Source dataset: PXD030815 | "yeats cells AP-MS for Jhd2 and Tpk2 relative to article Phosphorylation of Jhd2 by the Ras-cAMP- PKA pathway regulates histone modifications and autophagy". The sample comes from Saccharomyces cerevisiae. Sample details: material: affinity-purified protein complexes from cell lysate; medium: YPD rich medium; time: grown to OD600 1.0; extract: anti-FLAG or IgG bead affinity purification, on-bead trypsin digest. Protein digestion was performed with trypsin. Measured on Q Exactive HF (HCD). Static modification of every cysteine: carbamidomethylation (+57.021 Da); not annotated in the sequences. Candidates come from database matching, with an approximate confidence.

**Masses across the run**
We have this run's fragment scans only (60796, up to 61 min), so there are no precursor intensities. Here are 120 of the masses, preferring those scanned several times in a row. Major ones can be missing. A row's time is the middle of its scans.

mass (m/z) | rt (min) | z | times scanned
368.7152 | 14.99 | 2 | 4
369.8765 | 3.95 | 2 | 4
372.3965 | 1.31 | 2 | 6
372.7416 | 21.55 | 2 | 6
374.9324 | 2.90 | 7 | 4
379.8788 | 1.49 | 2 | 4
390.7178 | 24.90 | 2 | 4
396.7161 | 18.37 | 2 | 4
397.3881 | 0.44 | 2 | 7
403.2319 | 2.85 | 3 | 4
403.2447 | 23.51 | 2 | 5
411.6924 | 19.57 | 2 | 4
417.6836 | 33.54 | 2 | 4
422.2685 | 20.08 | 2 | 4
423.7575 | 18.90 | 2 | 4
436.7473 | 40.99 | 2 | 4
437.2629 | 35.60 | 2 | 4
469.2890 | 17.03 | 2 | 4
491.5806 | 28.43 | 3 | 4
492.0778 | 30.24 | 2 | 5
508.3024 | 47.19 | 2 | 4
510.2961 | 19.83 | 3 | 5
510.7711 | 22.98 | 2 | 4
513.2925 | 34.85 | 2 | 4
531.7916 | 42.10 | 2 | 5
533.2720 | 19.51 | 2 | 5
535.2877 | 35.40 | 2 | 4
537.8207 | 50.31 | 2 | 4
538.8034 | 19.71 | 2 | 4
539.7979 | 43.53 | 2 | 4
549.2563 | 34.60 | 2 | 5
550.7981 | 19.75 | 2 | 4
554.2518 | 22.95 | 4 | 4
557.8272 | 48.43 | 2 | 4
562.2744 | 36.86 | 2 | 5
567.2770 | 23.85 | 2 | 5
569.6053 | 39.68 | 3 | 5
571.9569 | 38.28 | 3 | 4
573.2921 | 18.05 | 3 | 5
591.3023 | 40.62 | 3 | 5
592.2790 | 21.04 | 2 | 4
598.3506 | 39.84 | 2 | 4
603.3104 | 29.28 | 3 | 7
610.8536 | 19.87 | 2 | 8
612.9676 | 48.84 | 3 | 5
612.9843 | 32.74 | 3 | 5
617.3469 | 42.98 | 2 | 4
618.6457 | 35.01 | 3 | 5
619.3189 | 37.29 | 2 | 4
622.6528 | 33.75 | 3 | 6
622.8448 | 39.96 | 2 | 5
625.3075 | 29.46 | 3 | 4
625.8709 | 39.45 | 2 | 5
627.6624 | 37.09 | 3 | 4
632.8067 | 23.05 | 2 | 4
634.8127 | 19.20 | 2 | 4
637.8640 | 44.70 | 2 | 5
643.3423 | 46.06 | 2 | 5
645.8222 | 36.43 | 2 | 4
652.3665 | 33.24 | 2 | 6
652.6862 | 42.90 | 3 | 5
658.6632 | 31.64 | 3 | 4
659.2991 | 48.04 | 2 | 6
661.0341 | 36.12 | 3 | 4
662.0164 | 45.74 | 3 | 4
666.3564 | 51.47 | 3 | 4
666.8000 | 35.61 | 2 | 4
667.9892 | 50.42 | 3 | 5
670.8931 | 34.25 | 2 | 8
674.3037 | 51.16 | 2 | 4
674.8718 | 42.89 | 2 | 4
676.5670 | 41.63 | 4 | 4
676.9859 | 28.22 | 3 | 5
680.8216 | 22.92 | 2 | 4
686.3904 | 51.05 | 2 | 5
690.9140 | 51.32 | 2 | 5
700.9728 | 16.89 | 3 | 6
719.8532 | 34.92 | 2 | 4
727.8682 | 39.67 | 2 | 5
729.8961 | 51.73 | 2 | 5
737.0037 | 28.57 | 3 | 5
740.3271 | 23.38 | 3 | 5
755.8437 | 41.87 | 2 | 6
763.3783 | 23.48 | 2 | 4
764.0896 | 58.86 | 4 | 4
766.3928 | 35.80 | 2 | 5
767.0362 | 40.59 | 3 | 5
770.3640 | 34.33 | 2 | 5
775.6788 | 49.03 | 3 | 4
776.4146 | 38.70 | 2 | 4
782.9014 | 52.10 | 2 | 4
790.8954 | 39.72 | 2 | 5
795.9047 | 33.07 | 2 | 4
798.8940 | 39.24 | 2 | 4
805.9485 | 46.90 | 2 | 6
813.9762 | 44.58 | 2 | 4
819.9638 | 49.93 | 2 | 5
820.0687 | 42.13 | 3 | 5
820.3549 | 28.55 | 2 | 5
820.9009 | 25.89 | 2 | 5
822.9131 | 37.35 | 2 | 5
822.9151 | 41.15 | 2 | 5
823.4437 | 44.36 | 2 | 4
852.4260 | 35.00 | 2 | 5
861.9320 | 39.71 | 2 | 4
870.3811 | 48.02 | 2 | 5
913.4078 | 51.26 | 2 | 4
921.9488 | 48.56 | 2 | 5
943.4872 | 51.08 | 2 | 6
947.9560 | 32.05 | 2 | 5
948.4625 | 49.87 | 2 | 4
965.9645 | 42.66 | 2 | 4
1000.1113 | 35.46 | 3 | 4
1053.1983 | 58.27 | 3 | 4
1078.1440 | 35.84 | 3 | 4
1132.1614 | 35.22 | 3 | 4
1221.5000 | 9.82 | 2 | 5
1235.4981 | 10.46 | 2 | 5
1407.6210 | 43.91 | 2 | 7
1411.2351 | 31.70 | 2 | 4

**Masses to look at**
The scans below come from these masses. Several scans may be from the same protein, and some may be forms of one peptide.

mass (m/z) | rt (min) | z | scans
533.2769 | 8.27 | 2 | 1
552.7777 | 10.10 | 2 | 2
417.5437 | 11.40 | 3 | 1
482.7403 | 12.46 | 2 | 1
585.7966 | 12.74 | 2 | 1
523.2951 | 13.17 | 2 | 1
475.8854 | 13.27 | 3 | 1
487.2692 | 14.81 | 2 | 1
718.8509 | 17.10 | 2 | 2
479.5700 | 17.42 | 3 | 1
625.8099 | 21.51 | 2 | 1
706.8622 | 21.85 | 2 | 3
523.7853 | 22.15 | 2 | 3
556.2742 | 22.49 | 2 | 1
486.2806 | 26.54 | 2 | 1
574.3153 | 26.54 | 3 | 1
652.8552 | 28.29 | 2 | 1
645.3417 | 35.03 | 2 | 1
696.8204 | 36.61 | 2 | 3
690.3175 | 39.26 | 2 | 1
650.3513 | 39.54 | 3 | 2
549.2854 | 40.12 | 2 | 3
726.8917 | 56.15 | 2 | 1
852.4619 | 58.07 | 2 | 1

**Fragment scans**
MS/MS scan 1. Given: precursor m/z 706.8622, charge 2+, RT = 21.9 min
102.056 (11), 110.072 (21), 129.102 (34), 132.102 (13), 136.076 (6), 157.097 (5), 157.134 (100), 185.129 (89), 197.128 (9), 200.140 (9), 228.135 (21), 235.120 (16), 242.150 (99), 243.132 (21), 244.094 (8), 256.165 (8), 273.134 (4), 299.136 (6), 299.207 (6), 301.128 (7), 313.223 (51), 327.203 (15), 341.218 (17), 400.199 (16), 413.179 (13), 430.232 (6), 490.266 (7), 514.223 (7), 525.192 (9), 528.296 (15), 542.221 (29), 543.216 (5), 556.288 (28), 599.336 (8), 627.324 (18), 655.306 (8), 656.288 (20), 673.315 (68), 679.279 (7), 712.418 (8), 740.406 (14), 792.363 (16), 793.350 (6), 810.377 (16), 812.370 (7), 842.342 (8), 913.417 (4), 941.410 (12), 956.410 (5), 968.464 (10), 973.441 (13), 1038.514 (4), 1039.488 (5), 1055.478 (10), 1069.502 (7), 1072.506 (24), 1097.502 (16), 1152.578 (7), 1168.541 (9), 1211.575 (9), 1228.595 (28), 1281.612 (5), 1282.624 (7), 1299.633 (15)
Peak identities:
m/z 132.102: y1
m/z 673.315: y6
m/z 810.377: y7
m/z 973.441: y8
m/z 1072.506: y9
m/z 1228.595: y11
m/z 1299.633: y12
m/z 185.129: b2
m/z 242.150: b3
m/z 341.218: b4
m/z 740.406: b7
m/z 1152.578: b11
m/z 1281.612: b12
m/z 243.132: y2-18
m/z 655.306: y6-18
m/z 656.288: y6-17
m/z 792.363: y7-18
m/z 793.350: y7-17
m/z 956.410: y8-17
m/z 1055.478: y9-17
m/z 1211.575: y11-17
m/z 157.134: a2
m/z 313.223: a4
m/z 712.418: a7
m/z 129.102: int(GV-28)
m/z 157.097: int(GV)
m/z 228.135: int(AGV)
m/z 235.120: int(HP)
m/z 244.094: int(NE)
m/z 256.165: int(GVV)
m/z 273.134: int(YH-28)
m/z 299.136: int(PSN)
m/z 301.128: int(YH)
m/z 327.203: int(AGVV)
m/z 400.199: int(VYH)
m/z 413.179: int(PSNN)
m/z 542.221: int(PSNNE)
m/z 102.056: immonium E
m/z 110.072: immonium H
m/z 136.076: immonium Y
m/z 1282.624: b12 13C
Top candidate: IAGVVYHPSNNEL
Match probability: 0.99

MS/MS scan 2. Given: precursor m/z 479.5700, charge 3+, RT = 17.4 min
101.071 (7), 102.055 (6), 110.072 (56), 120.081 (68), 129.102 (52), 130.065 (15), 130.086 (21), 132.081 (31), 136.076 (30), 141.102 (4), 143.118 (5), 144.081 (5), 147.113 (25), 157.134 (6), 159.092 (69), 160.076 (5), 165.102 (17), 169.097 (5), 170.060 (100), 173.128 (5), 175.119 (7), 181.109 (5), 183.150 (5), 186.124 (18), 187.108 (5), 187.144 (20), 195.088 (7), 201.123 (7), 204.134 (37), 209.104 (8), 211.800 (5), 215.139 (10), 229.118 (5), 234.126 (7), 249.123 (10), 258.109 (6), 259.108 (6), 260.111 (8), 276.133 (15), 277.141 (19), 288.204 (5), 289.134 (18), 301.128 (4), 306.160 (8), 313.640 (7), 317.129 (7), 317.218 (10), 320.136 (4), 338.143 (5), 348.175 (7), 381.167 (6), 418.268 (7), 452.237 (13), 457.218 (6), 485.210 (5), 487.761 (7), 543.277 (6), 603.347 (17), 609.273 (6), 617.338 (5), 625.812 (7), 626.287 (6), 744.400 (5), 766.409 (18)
Peak identities:
m/z 147.113: y1
m/z 204.134: y2
m/z 317.218: y3
m/z 418.268: y4
m/z 603.347: y6
m/z 766.409: y7
m/z 452.237: y8^2
m/z 487.761: y9^2
m/z 625.812: y11^2
m/z 129.102: y1-18
m/z 130.086: y1-17
m/z 186.124: y2-18
m/z 187.108: y2-17
m/z 201.123: y4-17^2
m/z 543.277: y10-18^2
m/z 306.160: a2
m/z 181.109: int(AH-28)
m/z 187.144: int(TL-28)
m/z 209.104: int(AH)
m/z 215.139: int(TL)
m/z 301.128: int(HY)
m/z 320.136: int(EAH-18)
m/z 338.143: int(EAH)
m/z 101.071: immonium Q
m/z 102.055: immonium E
m/z 110.072: immonium H
m/z 120.081: immonium F
m/z 136.076: immonium Y
m/z 159.092: immonium W
Top candidate: WFEAHYGQTLGK
Match probability: 0.99

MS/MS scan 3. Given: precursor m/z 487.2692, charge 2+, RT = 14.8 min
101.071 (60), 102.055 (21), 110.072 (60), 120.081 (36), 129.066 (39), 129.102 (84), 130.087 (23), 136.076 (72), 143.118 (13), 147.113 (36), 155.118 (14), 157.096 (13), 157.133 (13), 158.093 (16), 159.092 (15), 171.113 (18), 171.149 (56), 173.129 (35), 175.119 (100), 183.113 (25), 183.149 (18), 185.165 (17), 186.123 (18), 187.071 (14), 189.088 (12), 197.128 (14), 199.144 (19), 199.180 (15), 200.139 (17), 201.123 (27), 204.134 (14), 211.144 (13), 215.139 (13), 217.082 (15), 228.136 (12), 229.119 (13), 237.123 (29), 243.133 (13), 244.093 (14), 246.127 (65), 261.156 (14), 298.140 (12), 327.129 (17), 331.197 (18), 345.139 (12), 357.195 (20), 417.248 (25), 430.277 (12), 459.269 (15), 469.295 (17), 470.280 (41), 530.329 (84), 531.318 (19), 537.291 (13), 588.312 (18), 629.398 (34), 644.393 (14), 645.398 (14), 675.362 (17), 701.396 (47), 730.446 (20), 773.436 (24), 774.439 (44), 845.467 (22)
Peak identities:
m/z 175.119: y1
m/z 417.248: y3
m/z 530.329: y4
m/z 629.398: y5
m/z 730.446: y6
m/z 845.467: y7
m/z 129.066: b2
m/z 244.093: b3
m/z 345.139: b4
m/z 158.093: y1-17
m/z 327.129: b4-18
m/z 101.071: a2
m/z 102.055: immonium E
Top candidate: GADTVILER
Match probability: 0.99

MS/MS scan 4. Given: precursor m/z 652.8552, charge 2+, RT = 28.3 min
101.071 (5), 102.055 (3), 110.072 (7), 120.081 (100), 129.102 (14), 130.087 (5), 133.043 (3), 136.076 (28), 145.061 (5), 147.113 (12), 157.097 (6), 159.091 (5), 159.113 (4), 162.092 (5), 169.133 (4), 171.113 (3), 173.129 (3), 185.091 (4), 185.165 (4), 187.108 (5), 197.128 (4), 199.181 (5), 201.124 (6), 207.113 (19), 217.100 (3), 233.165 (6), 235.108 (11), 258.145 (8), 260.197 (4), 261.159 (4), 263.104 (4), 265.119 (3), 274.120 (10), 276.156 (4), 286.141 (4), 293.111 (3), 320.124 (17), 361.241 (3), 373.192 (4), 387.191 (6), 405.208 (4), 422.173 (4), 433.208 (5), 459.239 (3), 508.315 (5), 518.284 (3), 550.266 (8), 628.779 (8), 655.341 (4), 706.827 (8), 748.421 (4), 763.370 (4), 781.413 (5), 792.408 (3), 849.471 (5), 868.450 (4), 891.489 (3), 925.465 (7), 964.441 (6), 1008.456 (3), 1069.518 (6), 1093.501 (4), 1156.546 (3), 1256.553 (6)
Peak identities:
m/z 147.113: y1
m/z 260.197: y2
m/z 748.421: y7
m/z 849.471: y8
m/z 129.102: y1-18
m/z 130.087: y1-17
m/z 101.071: a2
Top candidate: GAVDLTSVSQSIK
Match probability: 0.75

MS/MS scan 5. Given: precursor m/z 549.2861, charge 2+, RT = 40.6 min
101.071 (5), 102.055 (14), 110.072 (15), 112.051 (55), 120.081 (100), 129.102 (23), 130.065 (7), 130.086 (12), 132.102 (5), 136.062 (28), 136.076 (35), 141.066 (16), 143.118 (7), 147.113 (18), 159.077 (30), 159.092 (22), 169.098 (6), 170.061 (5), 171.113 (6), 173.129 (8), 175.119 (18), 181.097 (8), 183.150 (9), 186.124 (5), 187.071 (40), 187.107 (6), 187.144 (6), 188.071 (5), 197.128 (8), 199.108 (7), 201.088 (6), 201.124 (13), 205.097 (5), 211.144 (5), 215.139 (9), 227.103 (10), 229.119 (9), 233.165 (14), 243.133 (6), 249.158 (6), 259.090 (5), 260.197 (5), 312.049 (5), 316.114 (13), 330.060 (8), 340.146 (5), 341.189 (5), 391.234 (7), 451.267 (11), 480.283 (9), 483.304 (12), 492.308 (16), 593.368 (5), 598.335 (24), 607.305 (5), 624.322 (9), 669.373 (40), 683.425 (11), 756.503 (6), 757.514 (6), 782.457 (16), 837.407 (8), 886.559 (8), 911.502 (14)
Peak identities:
m/z 175.119: y1
m/z 451.267: y3
m/z 598.335: y4
m/z 669.373: y5
m/z 782.457: y6
m/z 911.502: y7
m/z 187.071: b2
m/z 316.114: b3
m/z 159.077: a2
m/z 102.055: immonium E
m/z 120.081: immonium F
m/z 136.076: immonium Y
Top candidate: GEELAFYLR
Match probability: 0.99

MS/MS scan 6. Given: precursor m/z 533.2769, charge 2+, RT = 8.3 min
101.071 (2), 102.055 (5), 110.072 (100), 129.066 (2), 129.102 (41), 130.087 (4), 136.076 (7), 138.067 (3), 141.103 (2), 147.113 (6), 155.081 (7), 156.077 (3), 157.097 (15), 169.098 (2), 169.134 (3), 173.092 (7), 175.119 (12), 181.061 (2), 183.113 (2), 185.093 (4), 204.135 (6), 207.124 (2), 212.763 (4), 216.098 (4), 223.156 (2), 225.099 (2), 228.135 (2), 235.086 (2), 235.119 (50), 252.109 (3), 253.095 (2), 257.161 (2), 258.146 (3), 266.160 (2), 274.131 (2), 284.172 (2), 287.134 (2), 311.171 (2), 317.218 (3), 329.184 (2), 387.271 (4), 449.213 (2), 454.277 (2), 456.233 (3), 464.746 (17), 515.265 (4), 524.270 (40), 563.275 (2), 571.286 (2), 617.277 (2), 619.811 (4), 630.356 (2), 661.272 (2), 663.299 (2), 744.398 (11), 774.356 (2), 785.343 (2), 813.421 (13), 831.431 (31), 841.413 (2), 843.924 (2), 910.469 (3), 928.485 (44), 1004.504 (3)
Peak identities:
m/z 175.119: y1
m/z 387.271: y3
m/z 630.356: y5
m/z 744.398: y6
m/z 831.431: y7
m/z 928.485: y8
m/z 464.746: y8^2
m/z 235.119: b2
m/z 257.161: y2-17
m/z 813.421: y7-18
m/z 910.469: y8-18
m/z 456.233: y8-17^2
m/z 661.272: b6-18
m/z 774.356: b7-18
m/z 207.124: a2
m/z 524.270: prec-18^2
m/z 157.097: int(PS-28)
m/z 185.093: int(PS)
m/z 102.055: immonium E
m/z 110.072: immonium H
Top candidate: HPSNNELVR
Match probability: 0.99

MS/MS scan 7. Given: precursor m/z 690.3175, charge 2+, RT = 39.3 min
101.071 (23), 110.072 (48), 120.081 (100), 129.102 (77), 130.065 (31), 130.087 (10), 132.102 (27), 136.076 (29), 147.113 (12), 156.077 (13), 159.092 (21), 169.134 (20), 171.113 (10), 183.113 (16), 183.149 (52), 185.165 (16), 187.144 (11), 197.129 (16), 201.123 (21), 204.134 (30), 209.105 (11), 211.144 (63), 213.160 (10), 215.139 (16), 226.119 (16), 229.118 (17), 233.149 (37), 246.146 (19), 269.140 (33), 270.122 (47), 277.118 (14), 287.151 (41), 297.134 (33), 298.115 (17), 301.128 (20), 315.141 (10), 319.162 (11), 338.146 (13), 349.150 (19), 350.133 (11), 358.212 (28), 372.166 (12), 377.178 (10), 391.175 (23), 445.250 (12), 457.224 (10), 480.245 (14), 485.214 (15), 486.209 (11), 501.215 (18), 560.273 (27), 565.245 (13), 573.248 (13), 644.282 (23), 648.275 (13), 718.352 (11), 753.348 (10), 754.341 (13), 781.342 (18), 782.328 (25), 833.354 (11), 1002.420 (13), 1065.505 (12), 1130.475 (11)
Peak identities:
m/z 132.102: y1
m/z 233.149: y2
m/z 718.352: y6
m/z 1065.505: y9
m/z 315.141: b2
m/z 215.139: y2-18
m/z 297.134: b2-18
m/z 573.248: b4-18
m/z 644.282: b5-18
m/z 781.342: b6-18
m/z 782.328: b6-17
m/z 391.175: b6-18^2
m/z 1002.420: b8-17
m/z 501.215: b8-18^2
m/z 1130.475: b9-17
m/z 565.245: b9-18^2
m/z 101.071: a1
m/z 287.151: a2
m/z 209.105: int(AH)
m/z 277.118: int(FE)
m/z 301.128: int(HY)
m/z 338.146: int(EAH)
m/z 349.150: int(YGQ)
m/z 372.166: int(AHY)
m/z 485.214: int(FEAH)
m/z 486.209: int(HYGQ)
m/z 110.072: immonium H
m/z 120.081: immonium F
m/z 136.076: immonium Y
m/z 159.092: immonium W
Top candidate: QWFEAHYGQTL
Match probability: 0.50

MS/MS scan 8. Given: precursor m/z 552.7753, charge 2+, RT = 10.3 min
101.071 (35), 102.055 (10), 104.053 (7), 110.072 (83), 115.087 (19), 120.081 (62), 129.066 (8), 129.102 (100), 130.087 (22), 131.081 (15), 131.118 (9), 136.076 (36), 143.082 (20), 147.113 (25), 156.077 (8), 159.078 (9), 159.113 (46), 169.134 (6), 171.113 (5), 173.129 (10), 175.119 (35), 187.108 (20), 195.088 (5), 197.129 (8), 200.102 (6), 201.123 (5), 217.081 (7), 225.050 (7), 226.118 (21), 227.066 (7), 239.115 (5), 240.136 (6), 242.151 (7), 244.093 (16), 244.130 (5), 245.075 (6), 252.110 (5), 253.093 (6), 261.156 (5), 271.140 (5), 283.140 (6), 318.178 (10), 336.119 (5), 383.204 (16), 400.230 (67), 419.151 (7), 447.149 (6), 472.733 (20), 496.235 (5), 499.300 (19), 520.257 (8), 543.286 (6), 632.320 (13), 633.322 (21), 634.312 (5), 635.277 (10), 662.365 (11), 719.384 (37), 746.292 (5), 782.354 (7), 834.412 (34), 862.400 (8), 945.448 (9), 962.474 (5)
Peak identities:
m/z 175.119: y1
m/z 400.230: y3
m/z 499.300: y4
m/z 662.365: y5
m/z 719.384: y6
m/z 834.412: y7
m/z 962.474: y8
m/z 143.082: b2
m/z 271.140: b3
m/z 383.204: y3-17
m/z 945.448: y8-17
m/z 472.733: y8-18^2
m/z 115.087: a2
m/z 336.119: int(DGY)
m/z 101.071: immonium Q
m/z 136.076: immonium Y
Top candidate: AAQDGYVPQR
Match probability: 0.99

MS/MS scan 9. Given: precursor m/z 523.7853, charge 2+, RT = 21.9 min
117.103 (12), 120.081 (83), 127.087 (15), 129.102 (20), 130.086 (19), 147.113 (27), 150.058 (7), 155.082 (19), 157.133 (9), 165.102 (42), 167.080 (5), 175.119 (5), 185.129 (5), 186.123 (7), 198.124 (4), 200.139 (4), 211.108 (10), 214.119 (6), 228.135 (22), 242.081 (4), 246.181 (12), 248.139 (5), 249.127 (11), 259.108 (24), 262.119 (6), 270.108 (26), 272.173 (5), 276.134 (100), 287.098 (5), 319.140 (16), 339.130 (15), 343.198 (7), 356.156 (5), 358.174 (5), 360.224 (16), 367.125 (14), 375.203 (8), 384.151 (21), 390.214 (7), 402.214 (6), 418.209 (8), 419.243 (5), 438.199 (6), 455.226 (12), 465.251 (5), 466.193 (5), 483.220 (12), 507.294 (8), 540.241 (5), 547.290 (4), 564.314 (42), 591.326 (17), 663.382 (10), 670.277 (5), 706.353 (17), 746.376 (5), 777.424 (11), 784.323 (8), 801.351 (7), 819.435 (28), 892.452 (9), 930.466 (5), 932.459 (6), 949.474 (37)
Peak identities:
m/z 175.119: y1
m/z 419.243: y3
m/z 591.326: y5
m/z 706.353: y6
m/z 819.435: y7
m/z 228.135: b2
m/z 402.214: y3-17
m/z 930.466: y8-17
m/z 211.108: b2-17
m/z 200.139: a2
m/z 120.081: immonium F
Top candidate: VQIDATPFR
Match probability: 0.99

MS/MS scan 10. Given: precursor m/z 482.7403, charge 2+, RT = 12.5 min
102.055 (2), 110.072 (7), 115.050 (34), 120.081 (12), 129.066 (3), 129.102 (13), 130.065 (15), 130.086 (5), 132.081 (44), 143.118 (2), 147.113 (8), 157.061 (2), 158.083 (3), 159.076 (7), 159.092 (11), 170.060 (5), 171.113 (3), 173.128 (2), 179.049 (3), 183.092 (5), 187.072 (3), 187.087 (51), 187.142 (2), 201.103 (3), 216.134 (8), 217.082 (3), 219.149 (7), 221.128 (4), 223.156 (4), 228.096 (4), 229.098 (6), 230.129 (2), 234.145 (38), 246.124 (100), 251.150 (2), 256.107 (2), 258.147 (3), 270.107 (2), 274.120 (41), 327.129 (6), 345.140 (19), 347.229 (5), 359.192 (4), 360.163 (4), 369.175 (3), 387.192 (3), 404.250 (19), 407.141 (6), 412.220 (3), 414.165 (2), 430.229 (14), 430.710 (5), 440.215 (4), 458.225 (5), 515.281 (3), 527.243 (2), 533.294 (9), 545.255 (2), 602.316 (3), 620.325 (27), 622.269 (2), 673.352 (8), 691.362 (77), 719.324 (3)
Peak identities:
m/z 147.113: y1
m/z 234.145: y2
m/z 347.229: y3
m/z 404.250: y4
m/z 533.294: y5
m/z 620.325: y6
m/z 691.362: y7
m/z 274.120: b2
m/z 129.102: y1-18
m/z 130.086: y1-17
m/z 216.134: y2-18
m/z 515.281: y5-18
m/z 258.147: y5-18^2
m/z 602.316: y6-18
m/z 673.352: y7-18
m/z 430.710: y8-17^2
m/z 256.107: b2-18
m/z 246.124: a2
m/z 143.118: int(GI-28)
m/z 159.076: int(AS)
m/z 171.113: int(GI)
m/z 187.072: int(EG)
m/z 217.082: int(SE)
m/z 345.140: int(ASEG)
m/z 102.055: immonium E
m/z 159.092: immonium W
Top candidate: SWASEGISK
Match probability: 0.99

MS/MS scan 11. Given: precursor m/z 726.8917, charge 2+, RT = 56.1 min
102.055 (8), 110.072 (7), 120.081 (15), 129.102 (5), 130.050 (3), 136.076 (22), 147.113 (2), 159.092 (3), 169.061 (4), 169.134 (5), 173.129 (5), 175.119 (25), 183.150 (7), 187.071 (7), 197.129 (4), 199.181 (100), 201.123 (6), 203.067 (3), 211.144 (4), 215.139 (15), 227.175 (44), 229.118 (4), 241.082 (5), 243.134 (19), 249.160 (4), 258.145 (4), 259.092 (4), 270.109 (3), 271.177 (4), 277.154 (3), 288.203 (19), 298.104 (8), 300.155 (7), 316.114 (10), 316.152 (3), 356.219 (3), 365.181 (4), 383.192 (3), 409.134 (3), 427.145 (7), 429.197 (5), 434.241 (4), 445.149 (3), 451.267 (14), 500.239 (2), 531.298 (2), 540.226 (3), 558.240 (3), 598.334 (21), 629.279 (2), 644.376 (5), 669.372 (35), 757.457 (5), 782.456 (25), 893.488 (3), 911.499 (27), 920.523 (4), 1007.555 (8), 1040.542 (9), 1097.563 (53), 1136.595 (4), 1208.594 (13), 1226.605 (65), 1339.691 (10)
Relative to scan 5, the neutral mass is about 355.21 Da heavier. Recurring here: scan 5's y1, y3, y4, y5, y6 and y7.
Peak identities:
m/z 175.119: y1
m/z 288.203: y2
m/z 451.267: y3
m/z 598.334: y4
m/z 669.372: y5
m/z 782.456: y6
m/z 911.499: y7
m/z 1040.542: y8
m/z 1097.563: y9
m/z 1226.605: y10
m/z 1339.691: y11
m/z 227.175: b2
m/z 356.219: b3
m/z 271.177: y2-17
m/z 434.241: y3-17
m/z 893.488: y7-18
m/z 1208.594: y10-18
m/z 199.181: a2
m/z 169.061: int(EG-18)
m/z 187.071: int(EG)
m/z 215.139: int(LE-28)
m/z 241.082: int(EE-18)
m/z 243.134: int(LE)
m/z 249.160: int(YL-28)
m/z 259.092: int(EE)
m/z 277.154: int(YL)
m/z 298.104: int(EGE-18)
m/z 300.155: int(LEG)
m/z 316.114: int(EGE)
m/z 429.197: int(LEGE)
m/z 102.055: immonium E
m/z 120.081: immonium F
m/z 136.076: immonium Y
Top candidate: ILEGEELAFYLR
Match probability: 0.99

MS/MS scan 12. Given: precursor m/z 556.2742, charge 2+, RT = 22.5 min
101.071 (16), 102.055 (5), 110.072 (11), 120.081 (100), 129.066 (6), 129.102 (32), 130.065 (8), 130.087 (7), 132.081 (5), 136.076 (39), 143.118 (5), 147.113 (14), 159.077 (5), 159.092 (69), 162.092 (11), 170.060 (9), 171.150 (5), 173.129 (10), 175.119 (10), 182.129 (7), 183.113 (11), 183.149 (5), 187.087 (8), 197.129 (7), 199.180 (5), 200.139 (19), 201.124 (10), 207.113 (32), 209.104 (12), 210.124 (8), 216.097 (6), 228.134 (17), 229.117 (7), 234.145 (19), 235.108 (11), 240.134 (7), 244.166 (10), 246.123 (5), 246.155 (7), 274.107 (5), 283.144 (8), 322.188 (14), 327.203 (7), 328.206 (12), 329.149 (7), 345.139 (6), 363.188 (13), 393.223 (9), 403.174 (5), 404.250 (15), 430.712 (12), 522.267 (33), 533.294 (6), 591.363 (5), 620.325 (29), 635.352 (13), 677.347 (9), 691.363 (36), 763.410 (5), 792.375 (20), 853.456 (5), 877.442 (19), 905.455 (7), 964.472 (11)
Relative to scan 10, the neutral mass is about 147.07 Da heavier. Shared peaks include scan 10's y1, y2, y4, y5, y6 and y7.
Peak identities:
m/z 147.113: y1
m/z 234.145: y2
m/z 404.250: y4
m/z 533.294: y5
m/z 620.325: y6
m/z 691.363: y7
m/z 877.442: y8
m/z 964.472: y9
m/z 235.108: b2
m/z 129.102: y1-18
m/z 130.087: y1-17
m/z 430.712: y8-17^2
m/z 403.174: b3-18
m/z 207.113: a2
m/z 159.077: int(AS)
m/z 173.129: int(IS-28)
m/z 183.113: int(IS-18)
m/z 201.124: int(IS)
m/z 345.139: int(ASEG)
m/z 102.055: immonium E
m/z 120.081: immonium F
m/z 159.092: immonium W
Top candidate: FSWASEGISK
Match probability: 0.99

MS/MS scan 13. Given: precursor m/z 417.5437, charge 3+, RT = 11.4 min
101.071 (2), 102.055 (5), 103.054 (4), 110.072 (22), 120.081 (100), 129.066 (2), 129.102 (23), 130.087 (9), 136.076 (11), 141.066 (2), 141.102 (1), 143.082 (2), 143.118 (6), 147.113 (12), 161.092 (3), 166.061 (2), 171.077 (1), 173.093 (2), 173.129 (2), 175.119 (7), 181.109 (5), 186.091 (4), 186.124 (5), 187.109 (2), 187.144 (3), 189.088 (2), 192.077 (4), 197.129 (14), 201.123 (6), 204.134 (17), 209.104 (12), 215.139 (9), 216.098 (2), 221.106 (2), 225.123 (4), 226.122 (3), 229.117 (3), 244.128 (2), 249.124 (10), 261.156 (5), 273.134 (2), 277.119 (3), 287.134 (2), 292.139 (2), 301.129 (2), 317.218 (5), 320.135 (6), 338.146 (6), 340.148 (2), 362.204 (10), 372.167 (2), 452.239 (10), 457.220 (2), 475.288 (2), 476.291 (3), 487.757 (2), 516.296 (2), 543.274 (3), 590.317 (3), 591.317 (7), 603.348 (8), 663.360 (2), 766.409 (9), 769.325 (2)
Compared with scan 2, the neutral mass is about 186.08 Da lighter. The peaks in common include that scan's y1, y2, y3, y6, y7, y8^2 and y9^2.
Peak identities:
m/z 147.113: y1
m/z 204.134: y2
m/z 317.218: y3
m/z 603.348: y6
m/z 766.409: y7
m/z 452.239: y8^2
m/z 487.757: y9^2
m/z 277.119: b2
m/z 129.102: y1-18
m/z 130.087: y1-17
m/z 186.124: y2-18
m/z 187.109: y2-17
m/z 201.123: y4-17^2
m/z 543.274: y10-18^2
m/z 249.124: a2
m/z 181.109: int(AH-28)
m/z 187.144: int(TL-28)
m/z 197.129: int(TL-18)
m/z 209.104: int(AH)
m/z 215.139: int(TL)
m/z 273.134: int(HY-28)
m/z 287.134: int(GQT)
m/z 301.129: int(HY)
m/z 320.135: int(EAH-18)
m/z 338.146: int(EAH)
m/z 372.167: int(AHY)
m/z 101.071: immonium Q
m/z 102.055: immonium E
m/z 110.072: immonium H
m/z 120.081: immonium F
m/z 136.076: immonium Y
Top candidate: FEAHYGQTLGK
Match probability: 0.99

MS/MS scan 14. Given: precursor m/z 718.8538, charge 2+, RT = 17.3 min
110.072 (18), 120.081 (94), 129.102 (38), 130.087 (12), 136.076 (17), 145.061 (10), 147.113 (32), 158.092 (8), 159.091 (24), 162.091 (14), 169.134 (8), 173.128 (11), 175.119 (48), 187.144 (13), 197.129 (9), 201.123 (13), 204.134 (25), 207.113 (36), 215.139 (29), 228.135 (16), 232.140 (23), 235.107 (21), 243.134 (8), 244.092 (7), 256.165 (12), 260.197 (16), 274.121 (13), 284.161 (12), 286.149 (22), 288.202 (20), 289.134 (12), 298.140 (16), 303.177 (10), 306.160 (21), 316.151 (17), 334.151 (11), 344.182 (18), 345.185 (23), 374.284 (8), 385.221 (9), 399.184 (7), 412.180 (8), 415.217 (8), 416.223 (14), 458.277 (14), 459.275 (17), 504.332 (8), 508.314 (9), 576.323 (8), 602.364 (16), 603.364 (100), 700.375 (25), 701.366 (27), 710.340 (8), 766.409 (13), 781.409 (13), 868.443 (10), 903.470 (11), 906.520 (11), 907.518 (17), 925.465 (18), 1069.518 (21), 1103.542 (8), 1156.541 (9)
The same neutral mass as scan 2, in a different charge state and at about the same time. Shared peaks include scan 2's y1, y2 and y7.
Peak identities:
m/z 147.113: y1
m/z 204.134: y2
m/z 766.409: y7
m/z 903.470: y8
m/z 1103.542: y10
m/z 334.151: b2
m/z 129.102: y1-18
m/z 130.087: y1-17
m/z 306.160: a2
m/z 710.340: prec-17^2
m/z 110.072: immonium H
m/z 120.081: immonium F
m/z 136.076: immonium Y
m/z 159.091: immonium W
Top candidate: WFEAHYGQTLGK
Match probability: 0.65

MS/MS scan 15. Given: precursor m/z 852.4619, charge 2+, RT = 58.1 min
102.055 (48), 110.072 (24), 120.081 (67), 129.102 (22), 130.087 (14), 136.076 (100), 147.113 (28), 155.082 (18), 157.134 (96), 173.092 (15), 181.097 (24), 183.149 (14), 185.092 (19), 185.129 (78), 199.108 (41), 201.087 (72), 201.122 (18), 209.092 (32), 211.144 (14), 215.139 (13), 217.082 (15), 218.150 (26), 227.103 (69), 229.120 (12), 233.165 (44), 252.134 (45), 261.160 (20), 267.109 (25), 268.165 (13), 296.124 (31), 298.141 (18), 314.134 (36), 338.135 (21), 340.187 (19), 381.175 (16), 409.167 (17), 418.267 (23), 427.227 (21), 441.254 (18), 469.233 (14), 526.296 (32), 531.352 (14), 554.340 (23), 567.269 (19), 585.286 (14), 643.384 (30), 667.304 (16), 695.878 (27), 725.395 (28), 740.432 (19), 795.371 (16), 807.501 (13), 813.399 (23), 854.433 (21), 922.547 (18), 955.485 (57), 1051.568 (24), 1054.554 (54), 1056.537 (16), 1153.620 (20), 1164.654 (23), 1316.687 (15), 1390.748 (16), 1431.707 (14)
Peak identities:
m/z 147.113: y1
m/z 218.150: y2
m/z 418.267: y4
m/z 531.352: y5
m/z 807.501: y7
m/z 1051.568: y9
m/z 1164.654: y10
m/z 1390.748: y12
m/z 695.878: y12^2
m/z 185.129: b2
m/z 129.102: y1-18
m/z 130.087: y1-17
m/z 201.122: y2-17
m/z 157.134: a2
m/z 340.187: int(LEP)
m/z 469.233: int(LEPE)
m/z 102.055: immonium E
m/z 136.076: immonium Y
Top candidate: ALEPELEDYLLTVAK
Match probability: 0.99

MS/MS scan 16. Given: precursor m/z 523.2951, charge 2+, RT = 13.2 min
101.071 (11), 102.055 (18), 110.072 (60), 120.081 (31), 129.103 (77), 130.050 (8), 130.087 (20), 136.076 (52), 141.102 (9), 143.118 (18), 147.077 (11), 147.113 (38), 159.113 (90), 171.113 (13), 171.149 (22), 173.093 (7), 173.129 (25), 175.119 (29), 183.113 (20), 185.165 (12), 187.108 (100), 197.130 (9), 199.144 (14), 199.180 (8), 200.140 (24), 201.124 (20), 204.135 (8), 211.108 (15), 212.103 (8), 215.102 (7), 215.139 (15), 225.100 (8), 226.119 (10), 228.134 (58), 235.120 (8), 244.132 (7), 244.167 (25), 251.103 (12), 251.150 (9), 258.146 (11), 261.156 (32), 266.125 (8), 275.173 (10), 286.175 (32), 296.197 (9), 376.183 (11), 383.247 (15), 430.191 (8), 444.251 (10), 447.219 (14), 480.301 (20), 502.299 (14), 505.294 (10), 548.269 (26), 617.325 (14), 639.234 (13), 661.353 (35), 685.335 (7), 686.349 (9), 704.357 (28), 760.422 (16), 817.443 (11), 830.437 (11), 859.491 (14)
Peak identities:
m/z 147.113: y1
m/z 261.156: y2
m/z 376.183: y3
m/z 447.219: y4
m/z 548.269: y5
m/z 661.353: y6
m/z 760.422: y7
m/z 859.491: y8
m/z 187.108: b2
m/z 286.175: b3
m/z 129.103: y1-18
m/z 130.087: y1-17
m/z 244.132: y2-17
m/z 430.191: y4-17
m/z 266.125: y5-17^2
m/z 159.113: a2
Top candidate: SVVVITADNK
Match probability: 0.90

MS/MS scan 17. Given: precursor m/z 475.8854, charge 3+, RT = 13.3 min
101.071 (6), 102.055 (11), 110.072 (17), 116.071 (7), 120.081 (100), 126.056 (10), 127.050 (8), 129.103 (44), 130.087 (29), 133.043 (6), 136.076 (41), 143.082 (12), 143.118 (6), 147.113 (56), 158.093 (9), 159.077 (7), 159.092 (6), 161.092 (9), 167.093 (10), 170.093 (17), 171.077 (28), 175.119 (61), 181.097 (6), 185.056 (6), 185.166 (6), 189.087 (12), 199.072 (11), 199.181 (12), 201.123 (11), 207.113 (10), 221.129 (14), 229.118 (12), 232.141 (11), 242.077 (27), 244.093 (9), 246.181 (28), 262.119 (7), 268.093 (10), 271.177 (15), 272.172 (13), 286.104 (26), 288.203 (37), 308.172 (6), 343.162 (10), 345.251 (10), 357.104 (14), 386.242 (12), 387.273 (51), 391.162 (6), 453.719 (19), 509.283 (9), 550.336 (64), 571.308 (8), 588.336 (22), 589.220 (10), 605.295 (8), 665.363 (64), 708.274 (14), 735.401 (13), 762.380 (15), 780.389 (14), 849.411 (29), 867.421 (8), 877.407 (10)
Peak identities:
m/z 175.119: y1
m/z 232.141: y2
m/z 708.274: y7
m/z 605.295: b5
m/z 158.093: y1-17
m/z 171.077: b3-18^2
m/z 120.081: immonium F
m/z 133.043: immonium C(cam)
Top candidate: KDDFVIGGCSDGR
Match probability: 0.90

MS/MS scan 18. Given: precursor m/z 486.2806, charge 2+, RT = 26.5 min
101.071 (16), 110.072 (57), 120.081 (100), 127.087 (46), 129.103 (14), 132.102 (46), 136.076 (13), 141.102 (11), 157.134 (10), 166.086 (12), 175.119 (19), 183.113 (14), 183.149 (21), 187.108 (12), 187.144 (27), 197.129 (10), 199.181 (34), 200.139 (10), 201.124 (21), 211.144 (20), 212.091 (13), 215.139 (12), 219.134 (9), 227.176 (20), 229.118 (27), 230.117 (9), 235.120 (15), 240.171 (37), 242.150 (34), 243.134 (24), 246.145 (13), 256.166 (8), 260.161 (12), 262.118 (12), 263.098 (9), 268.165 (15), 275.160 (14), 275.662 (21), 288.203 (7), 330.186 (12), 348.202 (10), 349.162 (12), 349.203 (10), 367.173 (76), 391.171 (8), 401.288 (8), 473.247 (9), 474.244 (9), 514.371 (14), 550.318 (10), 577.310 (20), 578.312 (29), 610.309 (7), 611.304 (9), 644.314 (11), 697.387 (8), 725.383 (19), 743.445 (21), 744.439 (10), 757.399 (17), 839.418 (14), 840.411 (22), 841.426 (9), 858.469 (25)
Peak identities:
m/z 175.119: y1
m/z 288.203: y2
m/z 401.288: y3
m/z 514.371: y4
m/z 743.445: y6
m/z 858.469: y7
m/z 229.118: b2
m/z 201.124: a2
Top candidate: LDNDLLLR
Match probability: 0.90

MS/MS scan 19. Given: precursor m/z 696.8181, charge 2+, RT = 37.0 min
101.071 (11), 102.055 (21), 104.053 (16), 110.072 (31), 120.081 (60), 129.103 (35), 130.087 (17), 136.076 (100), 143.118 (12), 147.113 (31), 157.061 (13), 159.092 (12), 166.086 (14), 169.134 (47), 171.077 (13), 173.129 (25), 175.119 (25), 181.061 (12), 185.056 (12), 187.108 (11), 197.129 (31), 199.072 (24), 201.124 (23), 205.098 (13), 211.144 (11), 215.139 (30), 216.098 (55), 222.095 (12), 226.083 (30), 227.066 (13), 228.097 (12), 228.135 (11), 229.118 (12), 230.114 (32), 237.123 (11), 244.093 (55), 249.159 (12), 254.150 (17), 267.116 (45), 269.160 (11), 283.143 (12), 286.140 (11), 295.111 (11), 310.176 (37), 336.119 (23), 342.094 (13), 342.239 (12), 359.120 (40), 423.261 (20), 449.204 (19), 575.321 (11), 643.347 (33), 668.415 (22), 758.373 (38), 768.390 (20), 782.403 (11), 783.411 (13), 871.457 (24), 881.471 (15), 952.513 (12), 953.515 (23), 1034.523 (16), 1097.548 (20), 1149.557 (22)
Peak identities:
m/z 147.113: y1
m/z 310.176: y2
m/z 423.261: y3
m/z 643.347: y5
m/z 758.373: y6
m/z 871.457: y7
m/z 1034.523: y8
m/z 1149.557: y9
m/z 244.093: b2
m/z 359.120: b3
m/z 129.103: y1-18
m/z 130.087: y1-17
m/z 226.083: b2-18
m/z 227.066: b2-17
m/z 342.094: b3-17
m/z 216.098: a2
m/z 286.140: int(IDG)
m/z 336.119: int(DGY)
m/z 449.204: int(YIDG)
m/z 102.055: immonium E
m/z 136.076: immonium Y
Top candidate: NEDYIDGYLYK
Match probability: 0.99

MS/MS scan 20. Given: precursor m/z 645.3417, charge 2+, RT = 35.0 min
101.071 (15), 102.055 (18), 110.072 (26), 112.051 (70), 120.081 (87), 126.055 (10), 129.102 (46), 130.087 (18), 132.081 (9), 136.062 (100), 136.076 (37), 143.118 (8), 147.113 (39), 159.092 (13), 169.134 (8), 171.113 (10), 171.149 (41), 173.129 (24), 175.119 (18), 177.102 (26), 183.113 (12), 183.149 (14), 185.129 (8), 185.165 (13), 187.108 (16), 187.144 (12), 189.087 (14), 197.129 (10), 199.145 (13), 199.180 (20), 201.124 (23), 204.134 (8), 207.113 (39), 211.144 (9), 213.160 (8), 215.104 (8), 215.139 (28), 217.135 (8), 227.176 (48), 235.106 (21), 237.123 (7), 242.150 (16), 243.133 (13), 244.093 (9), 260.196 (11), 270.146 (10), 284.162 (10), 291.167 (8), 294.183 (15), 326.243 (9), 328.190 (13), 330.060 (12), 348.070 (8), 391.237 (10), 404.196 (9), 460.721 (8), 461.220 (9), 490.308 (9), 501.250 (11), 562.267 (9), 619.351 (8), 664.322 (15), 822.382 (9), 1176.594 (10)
Peak identities:
m/z 147.113: y1
m/z 260.196: y2
m/z 391.237: y3
m/z 490.308: y4
m/z 619.351: y5
m/z 1176.594: y10
m/z 201.124: b2
m/z 129.102: y1-18
m/z 130.087: y1-17
m/z 183.113: b2-18
m/z 173.129: a2
m/z 102.055: immonium E
Top candidate: ISENNLEVMLK
Match probability: 0.90

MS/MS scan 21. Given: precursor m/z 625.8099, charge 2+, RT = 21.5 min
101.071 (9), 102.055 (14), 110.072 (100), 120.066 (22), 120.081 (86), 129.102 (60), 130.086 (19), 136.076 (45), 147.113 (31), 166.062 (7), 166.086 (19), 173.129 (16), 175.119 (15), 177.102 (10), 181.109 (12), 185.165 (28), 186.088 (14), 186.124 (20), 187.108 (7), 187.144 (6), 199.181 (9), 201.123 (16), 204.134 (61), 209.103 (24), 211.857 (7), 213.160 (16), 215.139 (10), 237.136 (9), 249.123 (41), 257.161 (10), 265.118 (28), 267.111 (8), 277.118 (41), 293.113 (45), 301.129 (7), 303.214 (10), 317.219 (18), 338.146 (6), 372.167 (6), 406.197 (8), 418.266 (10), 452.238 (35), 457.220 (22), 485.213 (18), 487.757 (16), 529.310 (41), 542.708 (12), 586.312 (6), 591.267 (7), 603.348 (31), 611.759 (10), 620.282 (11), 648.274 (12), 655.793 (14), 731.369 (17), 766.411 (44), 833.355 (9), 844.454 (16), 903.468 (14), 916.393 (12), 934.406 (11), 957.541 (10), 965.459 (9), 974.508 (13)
The same neutral mass as scan 13, at another charge, but 10 min later. The peaks in common include that scan's b2, y1, y2, y3, y6, y7, y8^2 and y9^2.
Peak identities:
m/z 147.113: y1
m/z 204.134: y2
m/z 317.219: y3
m/z 418.266: y4
m/z 603.348: y6
m/z 766.411: y7
m/z 903.468: y8
m/z 452.238: y8^2
m/z 974.508: y9
m/z 487.757: y9^2
m/z 277.118: b2
m/z 485.213: b4
m/z 648.274: b5
m/z 833.355: b7
m/z 934.406: b8
m/z 129.102: y1-18
m/z 130.086: y1-17
m/z 186.124: y2-18
m/z 187.108: y2-17
m/z 916.393: b8-18
m/z 249.123: a2
m/z 457.220: a4
m/z 620.282: a5
m/z 181.109: int(AH-28)
m/z 186.088: int(GQ)
m/z 187.144: int(TL-28)
m/z 209.103: int(AH)
m/z 215.139: int(TL)
m/z 301.129: int(HY)
m/z 338.146: int(EAH)
m/z 372.167: int(AHY)
m/z 101.071: immonium Q
m/z 102.055: immonium E
m/z 110.072: immonium H
m/z 120.081: immonium F
m/z 136.076: immonium Y
Top candidate: FEAHYGQTLGK
Match probability: 0.99

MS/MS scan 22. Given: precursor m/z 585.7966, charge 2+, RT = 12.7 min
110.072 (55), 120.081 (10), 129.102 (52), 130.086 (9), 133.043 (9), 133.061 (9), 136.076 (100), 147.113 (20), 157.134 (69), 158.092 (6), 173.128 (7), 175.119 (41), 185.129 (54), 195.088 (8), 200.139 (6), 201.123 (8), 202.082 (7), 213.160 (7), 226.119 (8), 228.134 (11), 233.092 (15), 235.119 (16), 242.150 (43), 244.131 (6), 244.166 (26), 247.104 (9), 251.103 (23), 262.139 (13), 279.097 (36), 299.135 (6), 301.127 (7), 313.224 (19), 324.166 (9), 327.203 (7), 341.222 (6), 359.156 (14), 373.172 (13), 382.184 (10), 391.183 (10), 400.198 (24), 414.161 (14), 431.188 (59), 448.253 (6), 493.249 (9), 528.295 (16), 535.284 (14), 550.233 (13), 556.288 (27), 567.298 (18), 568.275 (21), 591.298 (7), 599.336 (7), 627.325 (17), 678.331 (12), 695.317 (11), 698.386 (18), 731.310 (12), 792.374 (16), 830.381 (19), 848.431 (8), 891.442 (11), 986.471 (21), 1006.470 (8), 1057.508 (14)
Against scan 1, the neutral mass is about 242.13 Da lighter. Recurring here: that scan's b2, b3 and b4. Shifted by that mass: that scan's y6 to 431.188 (y4 here), y8 to 731.310 (y6 here), y9 to 830.381 (y7 here), y11 to 986.471 (y9 here), y12 to 1057.508 (y10 here).
Peak identities:
m/z 133.061: y1
m/z 247.104: y2
m/z 431.188: y4
m/z 731.310: y6
m/z 830.381: y7
m/z 986.471: y9
m/z 1057.508: y10
m/z 185.129: b2
m/z 242.150: b3
m/z 341.222: b4
m/z 414.161: y4-17
m/z 550.233: y5-18
m/z 157.134: a2
m/z 313.224: a4
m/z 202.082: int(SN)
m/z 228.134: int(AGV)
m/z 235.119: int(HP)
m/z 299.135: int(PSN)
m/z 301.127: int(YH)
m/z 327.203: int(AGVV)
m/z 400.198: int(VYH)
m/z 110.072: immonium H
m/z 136.076: immonium Y
Top candidate: IAGVVYHPSNN
Match probability: 0.99

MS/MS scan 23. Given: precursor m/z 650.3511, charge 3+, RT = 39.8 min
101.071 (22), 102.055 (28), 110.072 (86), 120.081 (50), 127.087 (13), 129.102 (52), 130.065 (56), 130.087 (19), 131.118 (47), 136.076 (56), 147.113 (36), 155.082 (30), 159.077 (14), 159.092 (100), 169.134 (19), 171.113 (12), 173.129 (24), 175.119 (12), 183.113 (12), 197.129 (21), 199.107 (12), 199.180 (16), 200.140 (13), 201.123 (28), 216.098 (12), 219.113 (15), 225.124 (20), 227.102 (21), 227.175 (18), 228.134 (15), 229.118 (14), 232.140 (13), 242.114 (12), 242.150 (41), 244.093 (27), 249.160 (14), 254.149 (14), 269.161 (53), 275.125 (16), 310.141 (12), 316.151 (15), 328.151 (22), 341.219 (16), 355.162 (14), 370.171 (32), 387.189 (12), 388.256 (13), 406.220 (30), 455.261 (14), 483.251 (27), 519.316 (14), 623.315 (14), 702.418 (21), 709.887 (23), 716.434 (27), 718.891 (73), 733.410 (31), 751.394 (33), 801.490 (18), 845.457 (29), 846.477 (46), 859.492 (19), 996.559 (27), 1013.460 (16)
Peak identities:
m/z 147.113: y1
m/z 388.256: y4
m/z 859.492: y8
m/z 718.891: y13^2
m/z 242.150: b2
m/z 129.102: y1-18
m/z 130.087: y1-17
m/z 709.887: y13-18^2
m/z 225.124: b2-17
m/z 254.149: int(GVP)
m/z 310.141: int(PET-18)
m/z 328.151: int(PET)
m/z 101.071: immonium Q
m/z 102.055: immonium E
m/z 110.072: immonium H
Top candidate: LQDGVPETIHTLQEAGIK
Match probability: 0.90

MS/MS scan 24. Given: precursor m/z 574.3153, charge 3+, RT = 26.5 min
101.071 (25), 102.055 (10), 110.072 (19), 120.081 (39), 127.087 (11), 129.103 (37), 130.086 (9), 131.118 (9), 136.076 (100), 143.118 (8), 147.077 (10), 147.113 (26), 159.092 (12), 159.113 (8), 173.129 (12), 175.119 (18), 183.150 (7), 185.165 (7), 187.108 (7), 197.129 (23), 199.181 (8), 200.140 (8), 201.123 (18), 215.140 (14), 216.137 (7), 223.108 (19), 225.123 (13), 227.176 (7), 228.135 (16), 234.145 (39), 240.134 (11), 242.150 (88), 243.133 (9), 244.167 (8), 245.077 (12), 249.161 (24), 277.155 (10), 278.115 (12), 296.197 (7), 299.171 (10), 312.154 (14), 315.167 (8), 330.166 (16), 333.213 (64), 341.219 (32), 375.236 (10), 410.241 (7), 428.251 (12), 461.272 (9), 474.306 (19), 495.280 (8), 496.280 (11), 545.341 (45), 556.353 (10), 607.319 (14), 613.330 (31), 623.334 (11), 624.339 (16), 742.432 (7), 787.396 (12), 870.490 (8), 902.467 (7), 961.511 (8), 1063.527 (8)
Peak identities:
m/z 175.119: y1
m/z 375.236: y3
m/z 474.306: y4
m/z 545.341: y5
m/z 228.135: b2
m/z 607.319: b5
m/z 1063.527: b9
m/z 613.330: y11-18^2
m/z 200.140: a2
m/z 101.071: immonium Q
m/z 102.055: immonium E
m/z 110.072: immonium H
Top candidate: INHLEVDQNIAVISR
Match probability: 0.98

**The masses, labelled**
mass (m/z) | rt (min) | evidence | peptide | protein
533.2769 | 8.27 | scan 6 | HPSNNELVR | RPS8A
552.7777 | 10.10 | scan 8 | AAQDGYVPQR | SPT5
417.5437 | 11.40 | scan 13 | FEAHYGQTLGK | RPS8A
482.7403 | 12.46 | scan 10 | SWASEGISK | RPS8A
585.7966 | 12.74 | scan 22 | IAGVVYHPSNN | RPS8A
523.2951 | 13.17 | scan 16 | SVVVITADNK | UTP4
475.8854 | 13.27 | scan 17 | KDDFVIGGCSDGR | UTP4
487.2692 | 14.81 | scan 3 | GADTVILER | DRS2
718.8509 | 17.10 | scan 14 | WFEAHYGQTLGK (uncertain) | RPS8A, if the peptide is right
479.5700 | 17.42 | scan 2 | WFEAHYGQTLGK | RPS8A
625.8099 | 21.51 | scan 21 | FEAHYGQTLGK | RPS8A
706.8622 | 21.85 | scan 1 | IAGVVYHPSNNEL | RPS8A
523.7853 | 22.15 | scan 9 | VQIDATPFR | RPS8A
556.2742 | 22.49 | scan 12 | FSWASEGISK | RPS8A
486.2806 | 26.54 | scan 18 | LDNDLLLR | UTP4
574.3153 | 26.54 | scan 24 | INHLEVDQNIAVISR | UTP4
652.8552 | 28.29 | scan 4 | GAVDLTSVSQSIK (uncertain) | SPT5, if the peptide is right
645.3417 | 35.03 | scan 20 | ISENNLEVMLK | SPT5
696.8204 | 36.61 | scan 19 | NEDYIDGYLYK | SPT5
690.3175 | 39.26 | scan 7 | QWFEAHYGQTL (uncertain) | RPS8A, if the peptide is right
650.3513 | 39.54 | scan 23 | LQDGVPETIHTLQEAGIK | DRS2
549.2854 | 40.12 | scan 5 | GEELAFYLR | RPS8A
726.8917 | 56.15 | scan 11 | ILEGEELAFYLR | RPS8A
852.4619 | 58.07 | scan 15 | ALEPELEDYLLTVAK | DRS2

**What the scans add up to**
- Scans 1, 2, 5, 6, 9, 10, 11, 12, 13, 21 and 22: 10 peptides of Small ribosomal subunit protein eS8A (RPS8A, P0CX39). These scans cover residues 65-74, 78-92, 102-110, 112-123 and 183-194 of its 200 residues. Scans 7 and 14 may belong here too.
- Scans 3, 15 and 23: 3 peptides of Phospholipid-transporting ATPase DRS2 (DRS2, P39524). These scans cover residues 722-730, 813-830 and 905-919 of its 1355 residues.
- Scans 8, 19 and 20: 3 peptides of Transcription elongation factor SPT5 (SPT5, P27692). These scans cover residues 267-276, 405-415 and 476-486 of its 1063 residues. Scan 4 may belong here too.
- Scans 16, 17, 18 and 24: 4 peptides of U3 small nucleolar RNA-associated protein 4 (UTP4, Q06679). These scans cover residues 197-209, 465-472, 531-545 and 581-590 of its 776 residues.